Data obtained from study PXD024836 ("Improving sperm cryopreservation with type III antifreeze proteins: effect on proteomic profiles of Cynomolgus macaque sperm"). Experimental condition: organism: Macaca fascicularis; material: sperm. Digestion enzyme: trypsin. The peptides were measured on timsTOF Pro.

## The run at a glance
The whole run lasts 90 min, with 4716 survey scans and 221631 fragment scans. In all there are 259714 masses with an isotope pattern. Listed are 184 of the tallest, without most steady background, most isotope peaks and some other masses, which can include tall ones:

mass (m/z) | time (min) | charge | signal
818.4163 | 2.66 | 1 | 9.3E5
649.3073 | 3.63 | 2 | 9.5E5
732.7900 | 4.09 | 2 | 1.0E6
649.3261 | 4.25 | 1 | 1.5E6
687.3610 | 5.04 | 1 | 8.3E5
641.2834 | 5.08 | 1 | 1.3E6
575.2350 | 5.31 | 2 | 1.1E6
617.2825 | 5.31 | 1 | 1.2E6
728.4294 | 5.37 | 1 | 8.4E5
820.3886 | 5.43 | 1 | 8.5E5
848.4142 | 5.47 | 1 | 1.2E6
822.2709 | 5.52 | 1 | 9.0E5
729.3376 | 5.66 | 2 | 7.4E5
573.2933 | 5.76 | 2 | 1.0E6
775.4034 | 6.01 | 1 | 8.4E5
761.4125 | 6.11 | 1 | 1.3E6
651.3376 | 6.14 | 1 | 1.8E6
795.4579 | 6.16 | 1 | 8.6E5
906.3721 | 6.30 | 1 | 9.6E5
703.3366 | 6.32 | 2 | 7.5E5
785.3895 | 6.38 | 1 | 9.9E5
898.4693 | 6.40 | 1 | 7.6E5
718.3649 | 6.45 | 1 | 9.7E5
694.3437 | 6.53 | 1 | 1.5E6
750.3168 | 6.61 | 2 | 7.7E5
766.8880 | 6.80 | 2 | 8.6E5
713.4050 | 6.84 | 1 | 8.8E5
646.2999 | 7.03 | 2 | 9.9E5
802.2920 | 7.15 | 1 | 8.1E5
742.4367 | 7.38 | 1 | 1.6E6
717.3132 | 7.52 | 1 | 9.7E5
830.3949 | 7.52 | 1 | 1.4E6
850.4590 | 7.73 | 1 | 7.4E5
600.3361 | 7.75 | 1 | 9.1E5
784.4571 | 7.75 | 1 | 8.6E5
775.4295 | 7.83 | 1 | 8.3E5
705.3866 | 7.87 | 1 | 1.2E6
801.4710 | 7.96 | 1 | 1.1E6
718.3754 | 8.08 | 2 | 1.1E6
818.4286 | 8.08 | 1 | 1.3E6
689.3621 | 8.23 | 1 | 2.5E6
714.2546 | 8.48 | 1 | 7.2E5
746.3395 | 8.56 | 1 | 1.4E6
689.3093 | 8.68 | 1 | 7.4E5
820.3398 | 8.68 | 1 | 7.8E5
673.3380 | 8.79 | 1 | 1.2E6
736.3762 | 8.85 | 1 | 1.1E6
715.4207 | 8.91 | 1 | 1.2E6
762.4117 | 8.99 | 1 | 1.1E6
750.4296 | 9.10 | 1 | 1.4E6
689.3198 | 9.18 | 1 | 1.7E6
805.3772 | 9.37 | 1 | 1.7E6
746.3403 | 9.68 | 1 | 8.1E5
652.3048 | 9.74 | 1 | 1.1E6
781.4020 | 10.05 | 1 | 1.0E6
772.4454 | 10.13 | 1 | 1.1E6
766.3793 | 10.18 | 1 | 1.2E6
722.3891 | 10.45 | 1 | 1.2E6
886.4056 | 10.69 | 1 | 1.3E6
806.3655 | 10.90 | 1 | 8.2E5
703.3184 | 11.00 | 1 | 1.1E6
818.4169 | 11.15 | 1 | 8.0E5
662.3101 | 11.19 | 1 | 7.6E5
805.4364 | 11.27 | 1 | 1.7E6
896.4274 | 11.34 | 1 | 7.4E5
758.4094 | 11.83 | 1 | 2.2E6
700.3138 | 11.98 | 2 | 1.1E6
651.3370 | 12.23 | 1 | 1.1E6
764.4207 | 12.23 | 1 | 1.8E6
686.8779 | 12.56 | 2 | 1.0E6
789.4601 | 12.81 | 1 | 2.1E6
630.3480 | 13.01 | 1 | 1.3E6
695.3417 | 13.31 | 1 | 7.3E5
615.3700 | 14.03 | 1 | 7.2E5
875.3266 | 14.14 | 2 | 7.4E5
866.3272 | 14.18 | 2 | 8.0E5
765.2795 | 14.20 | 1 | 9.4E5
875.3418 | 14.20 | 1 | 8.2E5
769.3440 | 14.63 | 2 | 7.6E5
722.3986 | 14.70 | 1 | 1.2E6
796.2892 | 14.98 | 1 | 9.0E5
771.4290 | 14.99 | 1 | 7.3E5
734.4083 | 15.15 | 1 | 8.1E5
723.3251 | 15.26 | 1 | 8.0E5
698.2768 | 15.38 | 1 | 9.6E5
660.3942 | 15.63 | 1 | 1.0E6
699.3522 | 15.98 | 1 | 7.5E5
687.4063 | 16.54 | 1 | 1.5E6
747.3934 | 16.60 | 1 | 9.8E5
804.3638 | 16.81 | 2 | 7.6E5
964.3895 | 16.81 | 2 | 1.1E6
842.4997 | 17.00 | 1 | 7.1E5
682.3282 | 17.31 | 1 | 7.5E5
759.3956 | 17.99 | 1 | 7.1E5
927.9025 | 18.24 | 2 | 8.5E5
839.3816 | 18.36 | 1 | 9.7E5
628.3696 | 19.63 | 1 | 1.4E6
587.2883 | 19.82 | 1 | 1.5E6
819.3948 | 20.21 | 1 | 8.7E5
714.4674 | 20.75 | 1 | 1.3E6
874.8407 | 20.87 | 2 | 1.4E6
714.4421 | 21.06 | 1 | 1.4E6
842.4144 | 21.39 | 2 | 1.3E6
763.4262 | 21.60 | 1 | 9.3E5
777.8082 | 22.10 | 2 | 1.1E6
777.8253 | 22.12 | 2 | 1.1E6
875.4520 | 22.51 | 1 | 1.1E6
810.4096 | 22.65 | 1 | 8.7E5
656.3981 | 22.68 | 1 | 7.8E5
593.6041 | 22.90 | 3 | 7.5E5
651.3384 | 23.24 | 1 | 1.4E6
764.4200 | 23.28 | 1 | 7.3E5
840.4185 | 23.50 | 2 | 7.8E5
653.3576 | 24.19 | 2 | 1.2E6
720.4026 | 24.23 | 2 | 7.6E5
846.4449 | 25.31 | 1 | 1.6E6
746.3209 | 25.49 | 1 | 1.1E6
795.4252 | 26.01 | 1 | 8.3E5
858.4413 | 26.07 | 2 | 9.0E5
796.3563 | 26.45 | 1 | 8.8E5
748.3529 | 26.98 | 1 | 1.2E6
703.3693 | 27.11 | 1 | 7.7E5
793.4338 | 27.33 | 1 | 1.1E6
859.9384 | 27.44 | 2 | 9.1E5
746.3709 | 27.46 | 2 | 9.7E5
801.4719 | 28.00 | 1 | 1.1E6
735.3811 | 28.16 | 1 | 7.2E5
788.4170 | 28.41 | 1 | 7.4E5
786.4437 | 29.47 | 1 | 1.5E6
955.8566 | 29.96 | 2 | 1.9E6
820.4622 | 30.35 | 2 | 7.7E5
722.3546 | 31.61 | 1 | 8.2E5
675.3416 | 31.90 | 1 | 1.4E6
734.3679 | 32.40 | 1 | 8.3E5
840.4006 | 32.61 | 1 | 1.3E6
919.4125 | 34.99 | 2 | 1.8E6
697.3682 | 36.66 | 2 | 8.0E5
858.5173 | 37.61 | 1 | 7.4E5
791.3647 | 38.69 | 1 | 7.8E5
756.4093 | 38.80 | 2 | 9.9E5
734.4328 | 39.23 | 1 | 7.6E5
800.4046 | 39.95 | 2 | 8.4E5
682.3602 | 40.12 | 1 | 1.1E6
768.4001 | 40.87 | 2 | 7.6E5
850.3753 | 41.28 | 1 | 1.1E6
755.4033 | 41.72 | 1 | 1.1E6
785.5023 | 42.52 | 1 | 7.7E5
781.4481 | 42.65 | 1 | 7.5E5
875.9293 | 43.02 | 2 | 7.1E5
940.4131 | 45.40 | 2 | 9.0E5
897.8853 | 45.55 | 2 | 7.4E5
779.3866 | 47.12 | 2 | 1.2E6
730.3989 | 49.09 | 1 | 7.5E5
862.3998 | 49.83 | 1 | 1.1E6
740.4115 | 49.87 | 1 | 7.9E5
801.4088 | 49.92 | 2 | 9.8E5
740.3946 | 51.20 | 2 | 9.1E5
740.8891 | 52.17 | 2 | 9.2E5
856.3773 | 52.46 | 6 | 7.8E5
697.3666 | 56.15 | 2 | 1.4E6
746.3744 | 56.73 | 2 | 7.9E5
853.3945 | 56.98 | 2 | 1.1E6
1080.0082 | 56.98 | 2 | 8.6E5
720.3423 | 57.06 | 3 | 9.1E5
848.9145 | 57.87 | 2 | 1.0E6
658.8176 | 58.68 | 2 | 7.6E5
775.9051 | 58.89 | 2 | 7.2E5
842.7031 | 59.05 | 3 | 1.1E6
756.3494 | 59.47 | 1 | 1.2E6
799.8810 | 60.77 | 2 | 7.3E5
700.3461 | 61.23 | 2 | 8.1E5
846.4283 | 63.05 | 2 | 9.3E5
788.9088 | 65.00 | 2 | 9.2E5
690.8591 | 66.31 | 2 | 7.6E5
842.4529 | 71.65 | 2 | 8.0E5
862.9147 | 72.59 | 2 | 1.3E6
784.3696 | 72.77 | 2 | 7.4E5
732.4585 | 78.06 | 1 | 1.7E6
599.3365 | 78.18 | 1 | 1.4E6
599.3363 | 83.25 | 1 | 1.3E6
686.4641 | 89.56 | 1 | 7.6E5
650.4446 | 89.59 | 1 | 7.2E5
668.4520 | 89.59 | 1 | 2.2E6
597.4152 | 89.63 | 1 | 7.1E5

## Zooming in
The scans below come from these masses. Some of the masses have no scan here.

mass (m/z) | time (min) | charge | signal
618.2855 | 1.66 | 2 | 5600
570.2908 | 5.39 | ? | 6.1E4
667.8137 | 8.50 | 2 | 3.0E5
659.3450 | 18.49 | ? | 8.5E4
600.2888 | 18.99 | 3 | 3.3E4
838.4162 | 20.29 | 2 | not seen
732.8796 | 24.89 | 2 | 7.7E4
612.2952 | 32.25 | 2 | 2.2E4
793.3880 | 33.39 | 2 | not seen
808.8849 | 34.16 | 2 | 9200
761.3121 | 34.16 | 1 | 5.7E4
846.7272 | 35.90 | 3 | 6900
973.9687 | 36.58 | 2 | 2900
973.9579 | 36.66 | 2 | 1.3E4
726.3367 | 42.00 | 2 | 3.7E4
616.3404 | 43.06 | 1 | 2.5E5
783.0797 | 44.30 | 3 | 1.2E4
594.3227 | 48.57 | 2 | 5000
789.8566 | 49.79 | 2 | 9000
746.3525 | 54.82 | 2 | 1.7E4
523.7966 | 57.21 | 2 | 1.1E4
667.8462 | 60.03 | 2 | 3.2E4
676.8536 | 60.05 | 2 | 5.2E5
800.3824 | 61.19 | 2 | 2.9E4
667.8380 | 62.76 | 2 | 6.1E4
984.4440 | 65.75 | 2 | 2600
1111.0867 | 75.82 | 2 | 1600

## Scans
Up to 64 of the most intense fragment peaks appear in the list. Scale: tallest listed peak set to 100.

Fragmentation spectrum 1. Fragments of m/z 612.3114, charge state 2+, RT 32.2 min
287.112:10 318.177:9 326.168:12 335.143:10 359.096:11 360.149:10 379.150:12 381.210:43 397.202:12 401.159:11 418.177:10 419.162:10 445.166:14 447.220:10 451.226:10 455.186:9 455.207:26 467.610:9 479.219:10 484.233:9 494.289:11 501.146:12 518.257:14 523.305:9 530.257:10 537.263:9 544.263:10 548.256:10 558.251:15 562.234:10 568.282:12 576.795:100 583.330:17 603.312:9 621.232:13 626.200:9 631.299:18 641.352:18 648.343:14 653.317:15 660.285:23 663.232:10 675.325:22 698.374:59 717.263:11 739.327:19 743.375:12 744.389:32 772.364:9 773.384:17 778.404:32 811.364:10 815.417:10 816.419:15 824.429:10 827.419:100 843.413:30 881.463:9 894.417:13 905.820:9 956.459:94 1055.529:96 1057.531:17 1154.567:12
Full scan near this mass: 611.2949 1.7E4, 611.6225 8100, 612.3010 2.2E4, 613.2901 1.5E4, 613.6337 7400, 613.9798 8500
Fragment ions:
  381.210 y3
  494.289 y4
  641.352 y5
  698.374 y6
  827.419 y7
  956.459 y8
  1055.529 y9
  576.795 y10^2+
  397.202 b4
  843.413 b8
  568.282 y10-NH3^2+
  815.417 a8
  603.312 prec-H2O^2+
  318.177 internal GFL
  326.168 internal PVE
  447.220 internal EGFL
  455.207 internal PVEE
Rank 1: APVEEGFLYAK
Confidence: 99%
Other candidates: none in contention

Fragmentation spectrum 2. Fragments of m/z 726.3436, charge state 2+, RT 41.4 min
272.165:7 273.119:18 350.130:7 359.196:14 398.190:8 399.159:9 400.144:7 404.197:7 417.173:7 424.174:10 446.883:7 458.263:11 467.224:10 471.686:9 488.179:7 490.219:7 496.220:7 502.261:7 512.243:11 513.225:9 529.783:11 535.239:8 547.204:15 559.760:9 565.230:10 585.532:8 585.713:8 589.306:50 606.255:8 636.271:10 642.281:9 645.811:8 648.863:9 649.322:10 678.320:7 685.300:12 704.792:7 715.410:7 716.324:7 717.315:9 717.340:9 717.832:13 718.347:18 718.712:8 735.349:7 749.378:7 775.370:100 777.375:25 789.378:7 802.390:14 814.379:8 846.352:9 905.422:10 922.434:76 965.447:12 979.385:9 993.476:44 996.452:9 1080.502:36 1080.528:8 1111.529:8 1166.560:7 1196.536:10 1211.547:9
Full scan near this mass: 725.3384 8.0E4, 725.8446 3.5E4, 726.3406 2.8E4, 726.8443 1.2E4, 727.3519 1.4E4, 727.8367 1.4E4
Fragment ions:
  272.165 y2
  359.196 y3
  458.263 y4
  589.306 y5
  718.347 y6
  775.370 y7
  922.434 y8
  993.476 y9
  1080.502 y10
  512.243 b6-H2O
  513.225 b6-NH3
  716.324 b8-H2O
  717.315 b8-NH3
  846.352 b9-NH3
  717.340 prec-H2O^2+
  717.832 prec-NH3^2+
  273.119 internal NSA
  417.173 internal GEMV
Rank 1: SGLNSAFGEMVSPR
Confidence: 90%
Other candidates: none in contention

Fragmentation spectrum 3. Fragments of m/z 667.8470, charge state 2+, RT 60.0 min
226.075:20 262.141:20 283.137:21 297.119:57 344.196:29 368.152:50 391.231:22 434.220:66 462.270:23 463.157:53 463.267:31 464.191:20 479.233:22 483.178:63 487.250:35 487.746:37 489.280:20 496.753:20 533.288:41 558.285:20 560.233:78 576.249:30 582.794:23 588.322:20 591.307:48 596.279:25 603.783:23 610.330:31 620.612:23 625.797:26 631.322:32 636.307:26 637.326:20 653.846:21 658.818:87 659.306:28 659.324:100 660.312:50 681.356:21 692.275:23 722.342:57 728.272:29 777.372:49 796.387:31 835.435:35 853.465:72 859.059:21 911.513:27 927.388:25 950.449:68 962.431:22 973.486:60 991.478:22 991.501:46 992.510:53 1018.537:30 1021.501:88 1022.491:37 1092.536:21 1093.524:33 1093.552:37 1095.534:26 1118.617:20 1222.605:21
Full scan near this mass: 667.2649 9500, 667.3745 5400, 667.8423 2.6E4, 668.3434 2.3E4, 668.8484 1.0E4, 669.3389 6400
Fragment ions:
  262.141 y2
  434.220 y4
  533.288 y5
  777.372 y7
  973.486 y9
  487.250 y9^2+
  344.196 b3-H2O
  637.326 b6-H2O
Rank 1: ITFPVD(-h2o)FVTADK
Confidence: 40%
Other candidates: none in contention

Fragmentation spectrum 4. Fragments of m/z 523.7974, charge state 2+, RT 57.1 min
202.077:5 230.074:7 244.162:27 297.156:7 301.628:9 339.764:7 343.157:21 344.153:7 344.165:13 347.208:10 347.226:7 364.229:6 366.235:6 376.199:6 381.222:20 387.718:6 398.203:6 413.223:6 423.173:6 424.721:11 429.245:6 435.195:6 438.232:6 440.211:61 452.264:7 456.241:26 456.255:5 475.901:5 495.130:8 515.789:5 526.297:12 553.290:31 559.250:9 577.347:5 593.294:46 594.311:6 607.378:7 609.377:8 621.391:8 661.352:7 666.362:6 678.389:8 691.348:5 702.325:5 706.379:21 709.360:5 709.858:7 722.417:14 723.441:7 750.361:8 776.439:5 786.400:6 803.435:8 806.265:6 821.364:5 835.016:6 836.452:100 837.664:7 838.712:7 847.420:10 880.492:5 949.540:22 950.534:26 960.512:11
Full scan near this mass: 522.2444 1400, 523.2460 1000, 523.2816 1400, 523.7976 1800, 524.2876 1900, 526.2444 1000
Fragment ions:
  244.162 y2
  381.222 y3
  607.378 y5
  722.417 y6
  836.452 y7
  949.540 y8
  440.211 b4
  553.290 b5
  803.435 b7
  786.400 b7-NH3
  343.157 internal IND
  364.229 internal IIH
  456.241 internal INDI
Rank 1: PINDIIHPK
Confidence: 99%
Other candidates: none in contention

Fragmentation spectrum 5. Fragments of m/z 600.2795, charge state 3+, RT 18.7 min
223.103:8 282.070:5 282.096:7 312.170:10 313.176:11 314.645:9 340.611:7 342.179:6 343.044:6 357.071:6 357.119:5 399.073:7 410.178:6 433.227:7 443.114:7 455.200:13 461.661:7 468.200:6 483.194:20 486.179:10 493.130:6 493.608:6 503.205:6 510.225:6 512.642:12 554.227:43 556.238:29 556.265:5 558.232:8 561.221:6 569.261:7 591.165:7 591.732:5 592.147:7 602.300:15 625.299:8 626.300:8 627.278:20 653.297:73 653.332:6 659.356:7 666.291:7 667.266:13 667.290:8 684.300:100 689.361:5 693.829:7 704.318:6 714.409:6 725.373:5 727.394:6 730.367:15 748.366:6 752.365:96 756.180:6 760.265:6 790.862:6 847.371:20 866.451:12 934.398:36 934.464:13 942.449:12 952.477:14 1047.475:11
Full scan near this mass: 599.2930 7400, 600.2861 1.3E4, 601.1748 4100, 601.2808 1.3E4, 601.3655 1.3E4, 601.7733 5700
Fragment ions:
  556.238 y4
  627.278 y5
  684.300 y6
  934.398 y8
  1047.475 y9
  483.194 b4
  554.227 b5
  653.297 b6
  752.365 b7
  433.227 b8^2+
  952.477 b9
  410.178 y3-NH3
  666.291 y6-H2O
  667.266 y6-NH3
  934.464 b9-H2O
  455.200 a4
  625.299 a6
Rank 1: (pyro)-EAYHAVVLSYGAEDHR
Confidence: 65%
Other candidates: none in contention

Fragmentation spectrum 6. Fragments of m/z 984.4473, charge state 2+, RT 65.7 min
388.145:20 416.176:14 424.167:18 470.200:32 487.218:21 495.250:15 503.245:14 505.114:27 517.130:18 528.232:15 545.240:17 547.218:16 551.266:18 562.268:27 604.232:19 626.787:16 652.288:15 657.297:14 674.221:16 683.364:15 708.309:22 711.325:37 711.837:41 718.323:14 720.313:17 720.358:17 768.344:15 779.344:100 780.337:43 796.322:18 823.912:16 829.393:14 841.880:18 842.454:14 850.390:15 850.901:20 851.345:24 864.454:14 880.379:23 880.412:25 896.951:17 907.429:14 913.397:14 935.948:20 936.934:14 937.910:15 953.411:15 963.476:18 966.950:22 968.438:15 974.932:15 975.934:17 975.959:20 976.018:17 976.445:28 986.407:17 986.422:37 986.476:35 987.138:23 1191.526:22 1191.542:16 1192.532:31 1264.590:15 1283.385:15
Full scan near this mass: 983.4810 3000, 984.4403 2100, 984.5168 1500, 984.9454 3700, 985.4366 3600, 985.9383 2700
Fragment ions:
  416.176 y3
  547.218 y4
  604.232 y5
  657.297 b6
  907.429 b8
  562.268 b10^2+
  711.325 b13^2+
  850.390 b15^2+
  768.344 b14-NH3^2+
  841.880 b15-NH3^2+
  975.934 prec-NH3^2+
Rank 1: TPGTWNHITDQIGMFSY
Confidence: 60%
Other candidates: none in contention

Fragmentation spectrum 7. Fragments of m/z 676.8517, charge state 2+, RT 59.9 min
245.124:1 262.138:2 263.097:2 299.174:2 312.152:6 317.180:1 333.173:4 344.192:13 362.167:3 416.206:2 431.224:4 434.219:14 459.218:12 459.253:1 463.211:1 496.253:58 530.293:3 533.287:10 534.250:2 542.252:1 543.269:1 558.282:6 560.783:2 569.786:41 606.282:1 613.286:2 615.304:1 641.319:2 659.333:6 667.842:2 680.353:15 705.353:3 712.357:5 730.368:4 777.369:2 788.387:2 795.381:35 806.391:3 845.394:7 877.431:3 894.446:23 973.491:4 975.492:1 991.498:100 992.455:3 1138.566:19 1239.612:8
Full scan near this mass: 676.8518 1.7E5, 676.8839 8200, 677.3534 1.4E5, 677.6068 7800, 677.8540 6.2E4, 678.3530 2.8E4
Fragment ions:
  262.138 y2
  333.173 y3
  434.219 y4
  533.287 y5
  680.353 y6
  795.381 y7
  894.446 y8
  991.498 y9
  496.253 y9^2+
  1138.566 y10
  569.786 y10^2+
  1239.612 y11
  459.253 b4
  416.206 y4-H2O
  777.369 y7-H2O
  973.491 y9-H2O
  560.783 y10-H2O^2+
  344.192 b3-H2O
  667.842 prec-H2O^2+
  245.124 internal FP
  312.152 internal PVD
  362.167 internal VDF
  459.218 internal FPVD
  463.211 internal DFVT
  558.282 internal PVDFV
  659.333 internal PVDFVT
Rank 1: ITFPVDFVTADK
Confidence: 99%
Other candidates: none in contention

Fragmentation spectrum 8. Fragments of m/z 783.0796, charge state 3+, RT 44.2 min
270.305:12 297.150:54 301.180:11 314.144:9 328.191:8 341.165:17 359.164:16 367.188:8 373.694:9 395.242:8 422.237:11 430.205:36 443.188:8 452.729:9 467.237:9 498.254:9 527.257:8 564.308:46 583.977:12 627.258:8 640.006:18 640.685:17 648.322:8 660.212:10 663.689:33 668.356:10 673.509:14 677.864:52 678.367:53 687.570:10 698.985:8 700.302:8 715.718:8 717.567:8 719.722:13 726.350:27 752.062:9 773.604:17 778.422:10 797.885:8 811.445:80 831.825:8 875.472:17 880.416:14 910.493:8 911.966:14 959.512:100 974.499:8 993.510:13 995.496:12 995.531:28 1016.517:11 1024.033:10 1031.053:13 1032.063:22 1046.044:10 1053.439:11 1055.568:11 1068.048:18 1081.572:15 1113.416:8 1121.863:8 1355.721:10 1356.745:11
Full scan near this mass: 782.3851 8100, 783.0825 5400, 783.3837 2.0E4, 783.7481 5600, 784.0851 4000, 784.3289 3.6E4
Fragment ions:
  301.180 y3
  677.864 y13^2+
  811.445 y16^2+
  875.472 y17^2+
  959.512 y19^2+
  663.689 y20^3+
  359.164 b3
  430.205 b4
  527.257 b5
  726.350 b7
  880.416 b9
  993.510 b10
  1024.033 b20^2+
  422.237 internal PGLPG
  564.308 internal PAQPGL
  678.367 y13^2+ iso1
Rank 1: WTAAPAQPGLPGPATYKPELPGK
Confidence: 90%
Other candidates: none in contention

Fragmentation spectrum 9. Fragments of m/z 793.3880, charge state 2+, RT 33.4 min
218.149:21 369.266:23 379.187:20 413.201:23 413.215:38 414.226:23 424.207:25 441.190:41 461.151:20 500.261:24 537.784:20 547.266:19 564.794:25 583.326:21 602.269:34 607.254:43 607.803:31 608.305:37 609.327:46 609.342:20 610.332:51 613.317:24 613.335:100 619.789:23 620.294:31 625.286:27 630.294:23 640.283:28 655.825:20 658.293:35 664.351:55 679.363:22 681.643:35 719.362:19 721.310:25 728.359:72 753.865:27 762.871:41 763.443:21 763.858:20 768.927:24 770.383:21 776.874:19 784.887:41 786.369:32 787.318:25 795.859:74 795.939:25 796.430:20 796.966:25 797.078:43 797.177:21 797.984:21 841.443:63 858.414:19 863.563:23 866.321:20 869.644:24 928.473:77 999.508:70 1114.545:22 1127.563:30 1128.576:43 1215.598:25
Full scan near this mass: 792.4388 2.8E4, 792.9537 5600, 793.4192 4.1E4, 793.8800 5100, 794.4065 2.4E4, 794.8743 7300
Fragment ions:
  413.215 y3
  613.335 y5
  728.359 y6
  841.443 y7
  928.473 y8
  999.508 y9
  500.261 y9^2+
  1127.563 y10
  607.803 y11^2+
  664.351 y12^2+
  658.293 b6
  858.414 b8
  655.825 y12-NH3^2+
  441.190 b4-H2O
  640.283 b6-H2O
  608.305 y11^2+ iso1
Rank 1: EELSQASLDSITHR
Confidence: 99%
Other candidates: none in contention

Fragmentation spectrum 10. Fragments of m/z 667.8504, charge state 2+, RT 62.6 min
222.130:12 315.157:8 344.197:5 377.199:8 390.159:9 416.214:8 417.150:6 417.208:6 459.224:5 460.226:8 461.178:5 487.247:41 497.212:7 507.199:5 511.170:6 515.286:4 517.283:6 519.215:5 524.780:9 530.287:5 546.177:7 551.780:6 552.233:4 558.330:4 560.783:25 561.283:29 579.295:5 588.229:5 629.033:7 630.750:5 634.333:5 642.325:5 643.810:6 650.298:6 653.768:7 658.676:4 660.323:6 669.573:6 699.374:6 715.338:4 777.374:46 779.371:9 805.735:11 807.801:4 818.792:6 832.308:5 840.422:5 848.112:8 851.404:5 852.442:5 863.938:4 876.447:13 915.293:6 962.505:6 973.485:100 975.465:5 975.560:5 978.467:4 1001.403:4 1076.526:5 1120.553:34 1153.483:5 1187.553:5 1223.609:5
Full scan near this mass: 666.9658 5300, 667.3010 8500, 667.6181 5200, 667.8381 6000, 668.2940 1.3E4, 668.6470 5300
Against scan 7, the neutral mass is about 18.00 Da lighter. Moved by the same mass: that scan's y4 to 416.214, y5 to 515.286, y7 to 777.374, y8 to 876.447, y9 to 973.485.
Fragment ions:
  416.214 y4
  515.286 y5
  777.374 y7
  876.447 y8
  973.485 y9
  487.247 y9^2+
  1120.553 y10
  560.783 y10^2+
  558.330 b5
  551.780 y10-H2O^2+
  344.197 b3-H2O
  459.224 internal FPVD
  561.283 y10^2+ iso1
Rank 1: ITFPVDFVT(-h2o)ADK
Confidence: 50%
Other candidates: ITFPVDFVTAD(-h2o)K (35%)
The fragments leave the site open.

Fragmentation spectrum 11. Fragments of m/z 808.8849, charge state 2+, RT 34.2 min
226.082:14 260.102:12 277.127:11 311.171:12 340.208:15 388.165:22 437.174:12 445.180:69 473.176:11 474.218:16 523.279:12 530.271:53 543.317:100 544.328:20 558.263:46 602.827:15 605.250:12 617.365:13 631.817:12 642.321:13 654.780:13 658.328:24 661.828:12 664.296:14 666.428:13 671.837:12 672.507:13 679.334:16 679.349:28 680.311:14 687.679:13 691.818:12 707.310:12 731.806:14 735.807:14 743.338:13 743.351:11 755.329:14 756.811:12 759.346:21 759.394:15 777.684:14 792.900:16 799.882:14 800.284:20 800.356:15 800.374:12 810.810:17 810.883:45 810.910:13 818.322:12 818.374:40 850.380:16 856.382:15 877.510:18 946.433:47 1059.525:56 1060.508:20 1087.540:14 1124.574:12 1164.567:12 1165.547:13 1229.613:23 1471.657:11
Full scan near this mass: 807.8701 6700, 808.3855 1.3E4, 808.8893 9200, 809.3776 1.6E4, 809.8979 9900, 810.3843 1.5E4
Fragment ions:
  543.317 y5
  818.374 y7
  946.433 y8
  1059.525 y9
  530.271 y9^2+
  1229.613 y11
  679.349 y12^2+
  260.102 b2
  388.165 b3
  445.180 b4
  558.263 b5
  800.356 y7-H2O
  799.882 prec-H2O^2+
  800.374 prec-NH3^2+
Rank 1: C(cam)VQGILQC(cam)DPGTIR
Confidence: 99%
Other candidates: none in contention

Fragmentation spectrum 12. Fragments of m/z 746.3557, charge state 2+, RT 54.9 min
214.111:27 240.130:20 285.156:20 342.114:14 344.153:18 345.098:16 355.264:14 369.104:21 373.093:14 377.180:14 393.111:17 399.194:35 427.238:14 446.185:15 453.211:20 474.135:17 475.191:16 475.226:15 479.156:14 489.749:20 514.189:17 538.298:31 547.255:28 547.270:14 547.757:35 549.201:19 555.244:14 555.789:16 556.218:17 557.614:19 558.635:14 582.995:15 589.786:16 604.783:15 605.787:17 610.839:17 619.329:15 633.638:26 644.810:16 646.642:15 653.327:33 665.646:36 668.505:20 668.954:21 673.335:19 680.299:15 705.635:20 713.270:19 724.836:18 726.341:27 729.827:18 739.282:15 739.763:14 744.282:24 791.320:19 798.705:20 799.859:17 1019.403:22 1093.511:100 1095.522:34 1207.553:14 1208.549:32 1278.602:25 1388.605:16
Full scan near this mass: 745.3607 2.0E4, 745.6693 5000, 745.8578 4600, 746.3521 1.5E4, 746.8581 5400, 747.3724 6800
Fragment ions:
  538.298 y4
  653.327 y5
  1093.511 y9
  547.270 y9^2+
  1207.553 y10
  1278.602 y11
  285.156 b3
  399.194 b4
  556.218 internal PDDLD
Rank 1: NVANPDDLDFMLK
Confidence: 90%
Other candidates: none in contention

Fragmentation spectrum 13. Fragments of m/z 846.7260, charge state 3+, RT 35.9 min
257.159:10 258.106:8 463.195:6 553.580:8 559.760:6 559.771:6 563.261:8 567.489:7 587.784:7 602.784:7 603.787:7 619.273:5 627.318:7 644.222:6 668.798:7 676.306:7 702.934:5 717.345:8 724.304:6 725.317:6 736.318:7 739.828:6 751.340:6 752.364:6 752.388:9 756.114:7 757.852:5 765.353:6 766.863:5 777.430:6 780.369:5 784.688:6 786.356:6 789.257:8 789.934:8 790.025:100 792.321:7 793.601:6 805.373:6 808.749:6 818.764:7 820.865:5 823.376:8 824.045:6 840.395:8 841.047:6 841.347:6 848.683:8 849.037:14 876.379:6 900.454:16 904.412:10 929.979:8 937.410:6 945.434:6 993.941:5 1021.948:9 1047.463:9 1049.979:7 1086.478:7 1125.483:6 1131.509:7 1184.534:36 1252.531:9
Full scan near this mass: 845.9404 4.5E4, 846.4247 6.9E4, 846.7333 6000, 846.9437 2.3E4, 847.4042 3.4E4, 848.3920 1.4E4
Fragment ions:
  563.261 y5
  751.340 y13^2+
  1021.948 y17^2+
  1086.478 y18^2+
  1184.534 y20^2+
  790.025 y20^3+
  900.454 b8
  587.784 b10^2+
  752.364 b13^2+
  676.306 y6-H2O
  841.047 prec-NH3^3+
Rank 1: AVPVEFQEHHLSEVQNMASEEK
Confidence: 80%
Other candidates: none in contention

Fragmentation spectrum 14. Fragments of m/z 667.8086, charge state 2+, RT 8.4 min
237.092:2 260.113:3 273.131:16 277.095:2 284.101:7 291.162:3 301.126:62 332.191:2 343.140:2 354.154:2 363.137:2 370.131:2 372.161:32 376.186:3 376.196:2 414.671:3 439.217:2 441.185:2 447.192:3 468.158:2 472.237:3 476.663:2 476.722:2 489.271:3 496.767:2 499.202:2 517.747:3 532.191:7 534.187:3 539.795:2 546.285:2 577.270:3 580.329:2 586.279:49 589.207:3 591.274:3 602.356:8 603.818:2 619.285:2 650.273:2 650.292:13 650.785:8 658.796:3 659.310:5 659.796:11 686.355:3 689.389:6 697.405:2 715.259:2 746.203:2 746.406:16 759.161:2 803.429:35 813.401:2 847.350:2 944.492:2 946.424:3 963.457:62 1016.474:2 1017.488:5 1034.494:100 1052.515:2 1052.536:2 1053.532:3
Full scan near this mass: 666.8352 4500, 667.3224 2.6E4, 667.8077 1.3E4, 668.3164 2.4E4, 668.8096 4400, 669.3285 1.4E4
Fragment ions:
  376.186 y3
  489.271 y4
  602.356 y5
  689.389 y6
  746.406 y7
  803.429 y8
  963.457 y9
  1034.494 y10
  517.747 y10^2+
  586.279 y11^2+
  301.126 b2
  372.161 b3
  532.191 b4
  589.207 b5
  946.424 y9-NH3
  1016.474 y10-H2O
  577.270 y11-H2O^2+
  354.154 b3-H2O
  715.259 b7-H2O
  414.671 b8-H2O^2+
  273.131 a2
Rank 1: YHAC(cam)GGSLLNSR
Confidence: 99%
Other candidates: none in contention

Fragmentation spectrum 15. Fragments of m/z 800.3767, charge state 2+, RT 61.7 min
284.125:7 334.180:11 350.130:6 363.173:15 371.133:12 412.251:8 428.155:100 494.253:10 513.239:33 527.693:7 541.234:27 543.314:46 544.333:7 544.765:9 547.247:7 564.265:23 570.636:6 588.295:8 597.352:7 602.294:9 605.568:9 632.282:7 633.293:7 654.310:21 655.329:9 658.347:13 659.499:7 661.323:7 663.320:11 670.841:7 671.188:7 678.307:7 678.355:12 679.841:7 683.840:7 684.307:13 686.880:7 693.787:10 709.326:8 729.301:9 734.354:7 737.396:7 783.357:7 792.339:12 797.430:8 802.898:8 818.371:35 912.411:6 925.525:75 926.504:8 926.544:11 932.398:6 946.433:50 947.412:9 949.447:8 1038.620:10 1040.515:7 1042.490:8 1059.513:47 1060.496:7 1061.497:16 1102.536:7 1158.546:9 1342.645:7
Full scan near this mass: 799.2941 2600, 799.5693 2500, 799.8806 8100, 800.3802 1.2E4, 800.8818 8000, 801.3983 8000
Compared with scan 11, the neutral mass is about 17.02 Da lighter. Shared peaks include that scan's y5, y7, y8 and y9. Moved by the same mass, divided by the ion's charge: that scan's b4 to 428.155, b5 to 541.234, y12^2+ to 670.841.
Fragment ions:
  543.314 y5
  658.347 y6
  818.371 y7
  946.433 y8
  1059.513 y9
  670.841 y12^2+
  371.133 b3
  428.155 b4
  541.234 b5
  654.310 b6
  1042.490 y9-NH3
  412.251 internal GILQ
Rank 1: C(cam)VQ(-nh3)GILQC(cam)DPGTIR
Confidence: 75%
Other candidates: none in contention

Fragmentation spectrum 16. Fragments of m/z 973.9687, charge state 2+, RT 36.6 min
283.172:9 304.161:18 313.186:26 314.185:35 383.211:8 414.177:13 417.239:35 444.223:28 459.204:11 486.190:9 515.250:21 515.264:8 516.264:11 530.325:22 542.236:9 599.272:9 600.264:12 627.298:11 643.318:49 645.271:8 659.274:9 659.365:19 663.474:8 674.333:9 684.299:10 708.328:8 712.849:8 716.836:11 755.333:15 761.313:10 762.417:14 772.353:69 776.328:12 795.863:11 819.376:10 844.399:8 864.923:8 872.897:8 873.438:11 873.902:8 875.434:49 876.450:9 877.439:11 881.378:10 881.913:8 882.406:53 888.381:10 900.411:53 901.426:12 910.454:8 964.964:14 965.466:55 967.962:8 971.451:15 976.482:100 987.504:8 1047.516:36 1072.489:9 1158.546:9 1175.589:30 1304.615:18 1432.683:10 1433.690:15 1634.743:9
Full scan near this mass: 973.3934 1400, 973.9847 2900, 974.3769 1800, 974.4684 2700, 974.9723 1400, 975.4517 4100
Fragment ions:
  304.161 y2
  417.239 y3
  530.325 y4
  659.365 y5
  875.434 y7
  976.482 y8
  1047.516 y9
  1175.589 y10
  1304.615 y11
  1432.683 y12
  716.836 y12^2+
  1634.743 y14
  881.913 y15^2+
  313.186 b3
  444.223 b4
  515.264 b5
  643.318 b6
  772.353 b7
  900.411 b8
  971.451 b9
  1072.489 b10
  1158.546 y10-NH3
  708.328 y12-NH3^2+
  872.897 y15-H2O^2+
  755.333 b7-NH3
  882.406 b8-H2O
  964.964 prec-H2O^2+
  965.466 prec-NH3^2+
  459.204 internal DTEI
  1433.690 y12 iso1
Rank 1: AIQMAQEQATDTEILER
Confidence: 99%
Other candidates: none in contention

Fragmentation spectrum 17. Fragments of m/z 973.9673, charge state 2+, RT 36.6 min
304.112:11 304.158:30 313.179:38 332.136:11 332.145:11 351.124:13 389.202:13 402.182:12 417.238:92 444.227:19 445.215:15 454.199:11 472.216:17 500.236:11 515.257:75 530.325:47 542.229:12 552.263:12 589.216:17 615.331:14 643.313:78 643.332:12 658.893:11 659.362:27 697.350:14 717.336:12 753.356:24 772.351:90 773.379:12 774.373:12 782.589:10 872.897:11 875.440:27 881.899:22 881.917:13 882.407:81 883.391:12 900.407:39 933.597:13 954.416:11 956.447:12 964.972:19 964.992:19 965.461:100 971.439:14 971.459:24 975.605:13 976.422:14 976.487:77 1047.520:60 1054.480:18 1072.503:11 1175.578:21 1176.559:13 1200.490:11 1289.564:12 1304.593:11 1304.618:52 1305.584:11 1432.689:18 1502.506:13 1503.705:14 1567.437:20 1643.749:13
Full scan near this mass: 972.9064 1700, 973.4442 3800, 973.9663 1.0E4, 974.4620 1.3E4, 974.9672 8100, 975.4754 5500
Same precursor as scan 16 and at about the same time. Shared peaks include that scan's y5, y7, y8, y9, y10, y11, y12 and y15^2+.
Fragment ions:
  304.158 y2
  417.238 y3
  530.325 y4
  659.362 y5
  875.440 y7
  976.487 y8
  1047.520 y9
  1175.578 y10
  1304.618 y11
  1432.689 y12
  1503.705 y13
  881.917 y15^2+
  313.179 b3
  444.227 b4
  515.257 b5
  643.332 b6
  772.351 b7
  900.407 b8
  971.459 b9
  1072.503 b10
  1643.749 b15
  872.897 y15-H2O^2+
  882.407 b8-H2O
  883.391 b8-NH3
  954.416 b9-NH3
  1054.480 b10-H2O
  964.972 prec-H2O^2+
  965.461 prec-NH3^2+
Rank 1: AIQMAQEQATDTEILER
Confidence: 99%
Other candidates: none in contention

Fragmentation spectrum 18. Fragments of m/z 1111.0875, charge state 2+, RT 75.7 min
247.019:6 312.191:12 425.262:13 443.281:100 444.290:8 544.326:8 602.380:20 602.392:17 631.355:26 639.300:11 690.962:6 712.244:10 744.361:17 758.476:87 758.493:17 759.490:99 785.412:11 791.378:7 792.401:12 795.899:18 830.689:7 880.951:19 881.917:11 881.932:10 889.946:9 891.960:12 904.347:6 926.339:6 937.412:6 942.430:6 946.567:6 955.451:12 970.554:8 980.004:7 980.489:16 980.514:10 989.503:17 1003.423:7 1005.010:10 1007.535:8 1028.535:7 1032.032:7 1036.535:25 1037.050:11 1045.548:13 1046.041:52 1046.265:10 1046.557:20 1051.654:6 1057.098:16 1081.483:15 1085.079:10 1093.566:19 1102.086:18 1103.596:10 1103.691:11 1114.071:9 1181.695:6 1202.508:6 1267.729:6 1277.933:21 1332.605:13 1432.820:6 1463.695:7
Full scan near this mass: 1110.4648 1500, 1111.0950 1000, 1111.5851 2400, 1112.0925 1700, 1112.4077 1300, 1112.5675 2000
Fragment ions:
  443.281 y4
  544.326 y5
  631.355 y6
  791.378 y7
  1463.695 y13
  1005.010 y17^2+
  602.392 b5
  758.493 b6
  1051.654 b9
  1267.729 b11
  795.899 b13^2+
  889.946 b15^2+
  1045.548 b18^2+
  1046.041 y18-NH3^2+
  880.951 b15-H2O^2+
  980.004 b17-H2O^2+
  980.489 b17-NH3^2+
  1036.535 b18-H2O^2+
  1102.086 prec-H2O^2+
  312.191 internal PTL
  980.514 b17-H2O^2+ iso1
Rank 1: LVYLLRPPVESYC(cam)STPTLL
Confidence: 99%
Other candidates: none in contention

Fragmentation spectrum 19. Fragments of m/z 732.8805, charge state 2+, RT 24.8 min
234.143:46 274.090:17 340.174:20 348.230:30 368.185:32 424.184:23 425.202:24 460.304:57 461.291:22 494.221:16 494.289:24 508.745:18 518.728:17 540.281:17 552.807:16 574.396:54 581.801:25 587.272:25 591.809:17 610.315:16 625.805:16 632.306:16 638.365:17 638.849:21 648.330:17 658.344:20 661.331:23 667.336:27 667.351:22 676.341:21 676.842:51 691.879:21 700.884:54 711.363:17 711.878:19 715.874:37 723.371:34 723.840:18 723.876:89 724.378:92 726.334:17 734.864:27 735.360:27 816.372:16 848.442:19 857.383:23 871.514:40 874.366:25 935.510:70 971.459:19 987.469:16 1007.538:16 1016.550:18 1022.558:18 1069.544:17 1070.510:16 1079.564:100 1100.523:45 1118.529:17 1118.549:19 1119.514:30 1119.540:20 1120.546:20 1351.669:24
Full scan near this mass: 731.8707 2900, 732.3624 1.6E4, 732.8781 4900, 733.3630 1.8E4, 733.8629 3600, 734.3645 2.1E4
Fragment ions:
  234.143 y2
  460.304 y4
  935.510 y9
  1022.558 y10
  1079.564 y11
  540.281 y11^2+
  1351.669 y15
  676.341 y15^2+
  587.272 b8
  1118.549 b13
  871.514 y9-CH4SO
  581.801 y12-H2O^2+
  610.315 y13-H2O^2+
  667.336 y15-H2O^2+
  368.185 b5-H2O
  425.202 b6-H2O
  874.366 b11-H2O
  1100.523 b13-H2O
  700.884 prec-CH4SO^2+
  723.876 prec-H2O^2+
  724.378 prec-NH3^2+
Rank 1: LGGGTGSGM(ox)GTLLISK
Confidence: 50%
Other candidates: LGGGTGSGM(ox)GTLLLSK (50%)
These differ only by I and L, which have the same mass.

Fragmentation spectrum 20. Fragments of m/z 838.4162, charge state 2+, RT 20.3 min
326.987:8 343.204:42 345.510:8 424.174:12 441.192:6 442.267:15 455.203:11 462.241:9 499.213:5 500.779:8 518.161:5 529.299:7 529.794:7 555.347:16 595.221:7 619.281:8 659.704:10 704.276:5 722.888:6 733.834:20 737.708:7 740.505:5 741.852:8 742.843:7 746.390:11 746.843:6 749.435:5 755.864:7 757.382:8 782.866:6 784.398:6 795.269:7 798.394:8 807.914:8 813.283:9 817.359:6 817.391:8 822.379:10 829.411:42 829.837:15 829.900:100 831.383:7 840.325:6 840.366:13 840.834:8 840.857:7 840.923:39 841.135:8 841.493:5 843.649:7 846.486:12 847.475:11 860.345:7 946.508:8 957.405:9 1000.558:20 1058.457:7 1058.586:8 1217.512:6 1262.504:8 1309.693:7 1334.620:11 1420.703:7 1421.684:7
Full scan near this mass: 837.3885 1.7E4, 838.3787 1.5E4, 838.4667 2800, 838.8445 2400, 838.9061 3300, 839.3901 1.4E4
Fragment ions:
  343.204 y3
  442.267 y4
  555.347 y5
  749.435 y7
  846.486 y8
  1000.558 y10
  500.779 y10^2+
  529.299 y11^2+
  1217.512 b12-NH3
  742.843 b15-NH3^2+
  829.411 prec-H2O^2+
  829.900 prec-NH3^2+
Rank 1: QQTTC(cam)GPGPGHLVPAR
Confidence: 70%
Other candidates: none in contention

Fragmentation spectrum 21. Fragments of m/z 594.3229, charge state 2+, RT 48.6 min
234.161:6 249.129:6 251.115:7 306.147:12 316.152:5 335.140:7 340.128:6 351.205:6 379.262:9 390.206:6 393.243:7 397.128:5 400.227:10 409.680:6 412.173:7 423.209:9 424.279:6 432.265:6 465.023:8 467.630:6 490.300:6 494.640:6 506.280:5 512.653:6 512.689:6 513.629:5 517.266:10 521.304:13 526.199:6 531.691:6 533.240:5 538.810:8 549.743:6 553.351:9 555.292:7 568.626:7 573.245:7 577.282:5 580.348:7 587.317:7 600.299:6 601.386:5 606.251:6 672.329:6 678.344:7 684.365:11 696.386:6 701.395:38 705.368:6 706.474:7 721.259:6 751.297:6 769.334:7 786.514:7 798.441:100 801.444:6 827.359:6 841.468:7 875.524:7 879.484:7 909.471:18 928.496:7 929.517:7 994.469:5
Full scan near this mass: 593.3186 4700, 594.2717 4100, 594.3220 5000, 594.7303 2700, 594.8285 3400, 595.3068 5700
Fragment ions:
  701.395 y6
  351.205 y6^2+
  798.441 y7
  390.206 b3
  587.317 y5-NH3
  684.365 y6-NH3
  909.471 y8-H2O
  521.304 internal PPVLN
  555.292 internal PVLNM
Rank 1: FIEPPVLNMK
Confidence: 60%
Other candidates: none in contention

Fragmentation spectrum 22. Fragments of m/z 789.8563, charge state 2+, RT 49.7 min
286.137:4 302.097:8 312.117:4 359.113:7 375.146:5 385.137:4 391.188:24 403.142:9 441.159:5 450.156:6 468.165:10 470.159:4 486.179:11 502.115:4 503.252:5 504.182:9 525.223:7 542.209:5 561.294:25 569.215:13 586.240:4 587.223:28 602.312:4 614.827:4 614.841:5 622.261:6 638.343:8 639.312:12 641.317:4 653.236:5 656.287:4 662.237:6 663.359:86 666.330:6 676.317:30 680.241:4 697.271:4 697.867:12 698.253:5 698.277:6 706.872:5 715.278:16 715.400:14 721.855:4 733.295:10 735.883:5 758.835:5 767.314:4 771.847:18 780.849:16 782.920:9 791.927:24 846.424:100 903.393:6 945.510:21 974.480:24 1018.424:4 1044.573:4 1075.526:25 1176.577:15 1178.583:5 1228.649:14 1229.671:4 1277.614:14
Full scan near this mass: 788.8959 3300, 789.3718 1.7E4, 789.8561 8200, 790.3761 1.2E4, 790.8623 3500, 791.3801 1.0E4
Fragment ions:
  391.188 y3
  561.294 y5
  676.317 y6
  846.424 y8
  974.480 y9
  1075.526 y10
  1176.577 y11
  1277.614 y12
  639.312 y12^2+
  302.097 b3
  403.142 b4
  504.182 b5
  733.295 b7
  903.393 b9
  1018.424 b10
  385.137 b4-H2O
  486.179 b5-H2O
  587.223 b6-H2O
  715.278 b7-H2O
  375.146 a4
  780.849 prec-H2O^2+
  286.137 internal GLD
Rank 1: DGETTTQGLDGLSER
Confidence: 99%
Other candidates: none in contention

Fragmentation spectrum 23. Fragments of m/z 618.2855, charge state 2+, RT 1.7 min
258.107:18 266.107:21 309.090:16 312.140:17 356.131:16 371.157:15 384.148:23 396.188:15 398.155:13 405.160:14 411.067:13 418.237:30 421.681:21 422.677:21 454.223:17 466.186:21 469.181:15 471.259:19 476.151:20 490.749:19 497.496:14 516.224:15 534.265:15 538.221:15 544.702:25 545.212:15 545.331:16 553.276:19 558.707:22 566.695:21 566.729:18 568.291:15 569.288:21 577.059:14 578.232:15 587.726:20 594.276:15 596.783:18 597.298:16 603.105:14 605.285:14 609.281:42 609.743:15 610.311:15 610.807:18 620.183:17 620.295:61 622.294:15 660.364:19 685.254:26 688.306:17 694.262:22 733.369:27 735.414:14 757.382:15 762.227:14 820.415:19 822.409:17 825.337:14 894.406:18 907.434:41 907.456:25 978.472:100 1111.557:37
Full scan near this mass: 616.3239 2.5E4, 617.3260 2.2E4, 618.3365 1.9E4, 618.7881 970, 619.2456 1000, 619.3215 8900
Fragment ions:
  418.237 y3
  620.295 y5
  733.369 y6
  820.415 y7
  907.434 y8
  454.223 y8^2+
  978.472 y9
  258.107 b2
  609.281 prec-H2O^2+
Rank 1: EQASSLSDDRK
Confidence: 90%
Other candidates: none in contention

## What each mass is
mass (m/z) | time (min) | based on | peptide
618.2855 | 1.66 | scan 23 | EQASSLSDDRK
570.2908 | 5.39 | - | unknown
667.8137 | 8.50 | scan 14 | YHAC(cam)GGSLLNSR
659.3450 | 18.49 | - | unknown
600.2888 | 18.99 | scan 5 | (pyro)-EAYHAVVLSYGAEDHR (uncertain)
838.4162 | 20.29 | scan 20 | QQTTC(cam)GPGPGHLVPAR (uncertain)
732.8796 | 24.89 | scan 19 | LGGGTGSGM(ox)GTLLISK (I or L uncertain)
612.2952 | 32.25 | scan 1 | APVEEGFLYAK
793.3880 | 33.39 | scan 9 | EELSQASLDSITHR
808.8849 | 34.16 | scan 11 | C(cam)VQGILQC(cam)DPGTIR
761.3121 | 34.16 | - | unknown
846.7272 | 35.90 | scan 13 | AVPVEFQEHHLSEVQNMASEEK (uncertain)
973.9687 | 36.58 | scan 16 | AIQMAQEQATDTEILER
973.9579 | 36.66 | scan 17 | AIQMAQEQATDTEILER
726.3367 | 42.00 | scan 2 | SGLNSAFGEMVSPR
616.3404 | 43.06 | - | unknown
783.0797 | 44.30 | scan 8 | WTAAPAQPGLPGPATYKPELPGK
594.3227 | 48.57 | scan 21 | FIEPPVLNMK (uncertain)
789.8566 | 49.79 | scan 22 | DGETTTQGLDGLSER
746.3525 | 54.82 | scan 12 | NVANPDDLDFMLK
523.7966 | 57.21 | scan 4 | PINDIIHPK
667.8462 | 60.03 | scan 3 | ITFPVD(-h2o)FVTADK (only a guess)
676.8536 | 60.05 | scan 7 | ITFPVDFVTADK
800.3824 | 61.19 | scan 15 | C(cam)VQ(-nh3)GILQC(cam)DPGTIR (uncertain)
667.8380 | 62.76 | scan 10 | ITFPVDFVT(-h2o)ADK (site uncertain)
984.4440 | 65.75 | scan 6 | TPGTWNHITDQIGMFSY (uncertain)
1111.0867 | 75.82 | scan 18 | LVYLLRPPVESYC(cam)STPTLL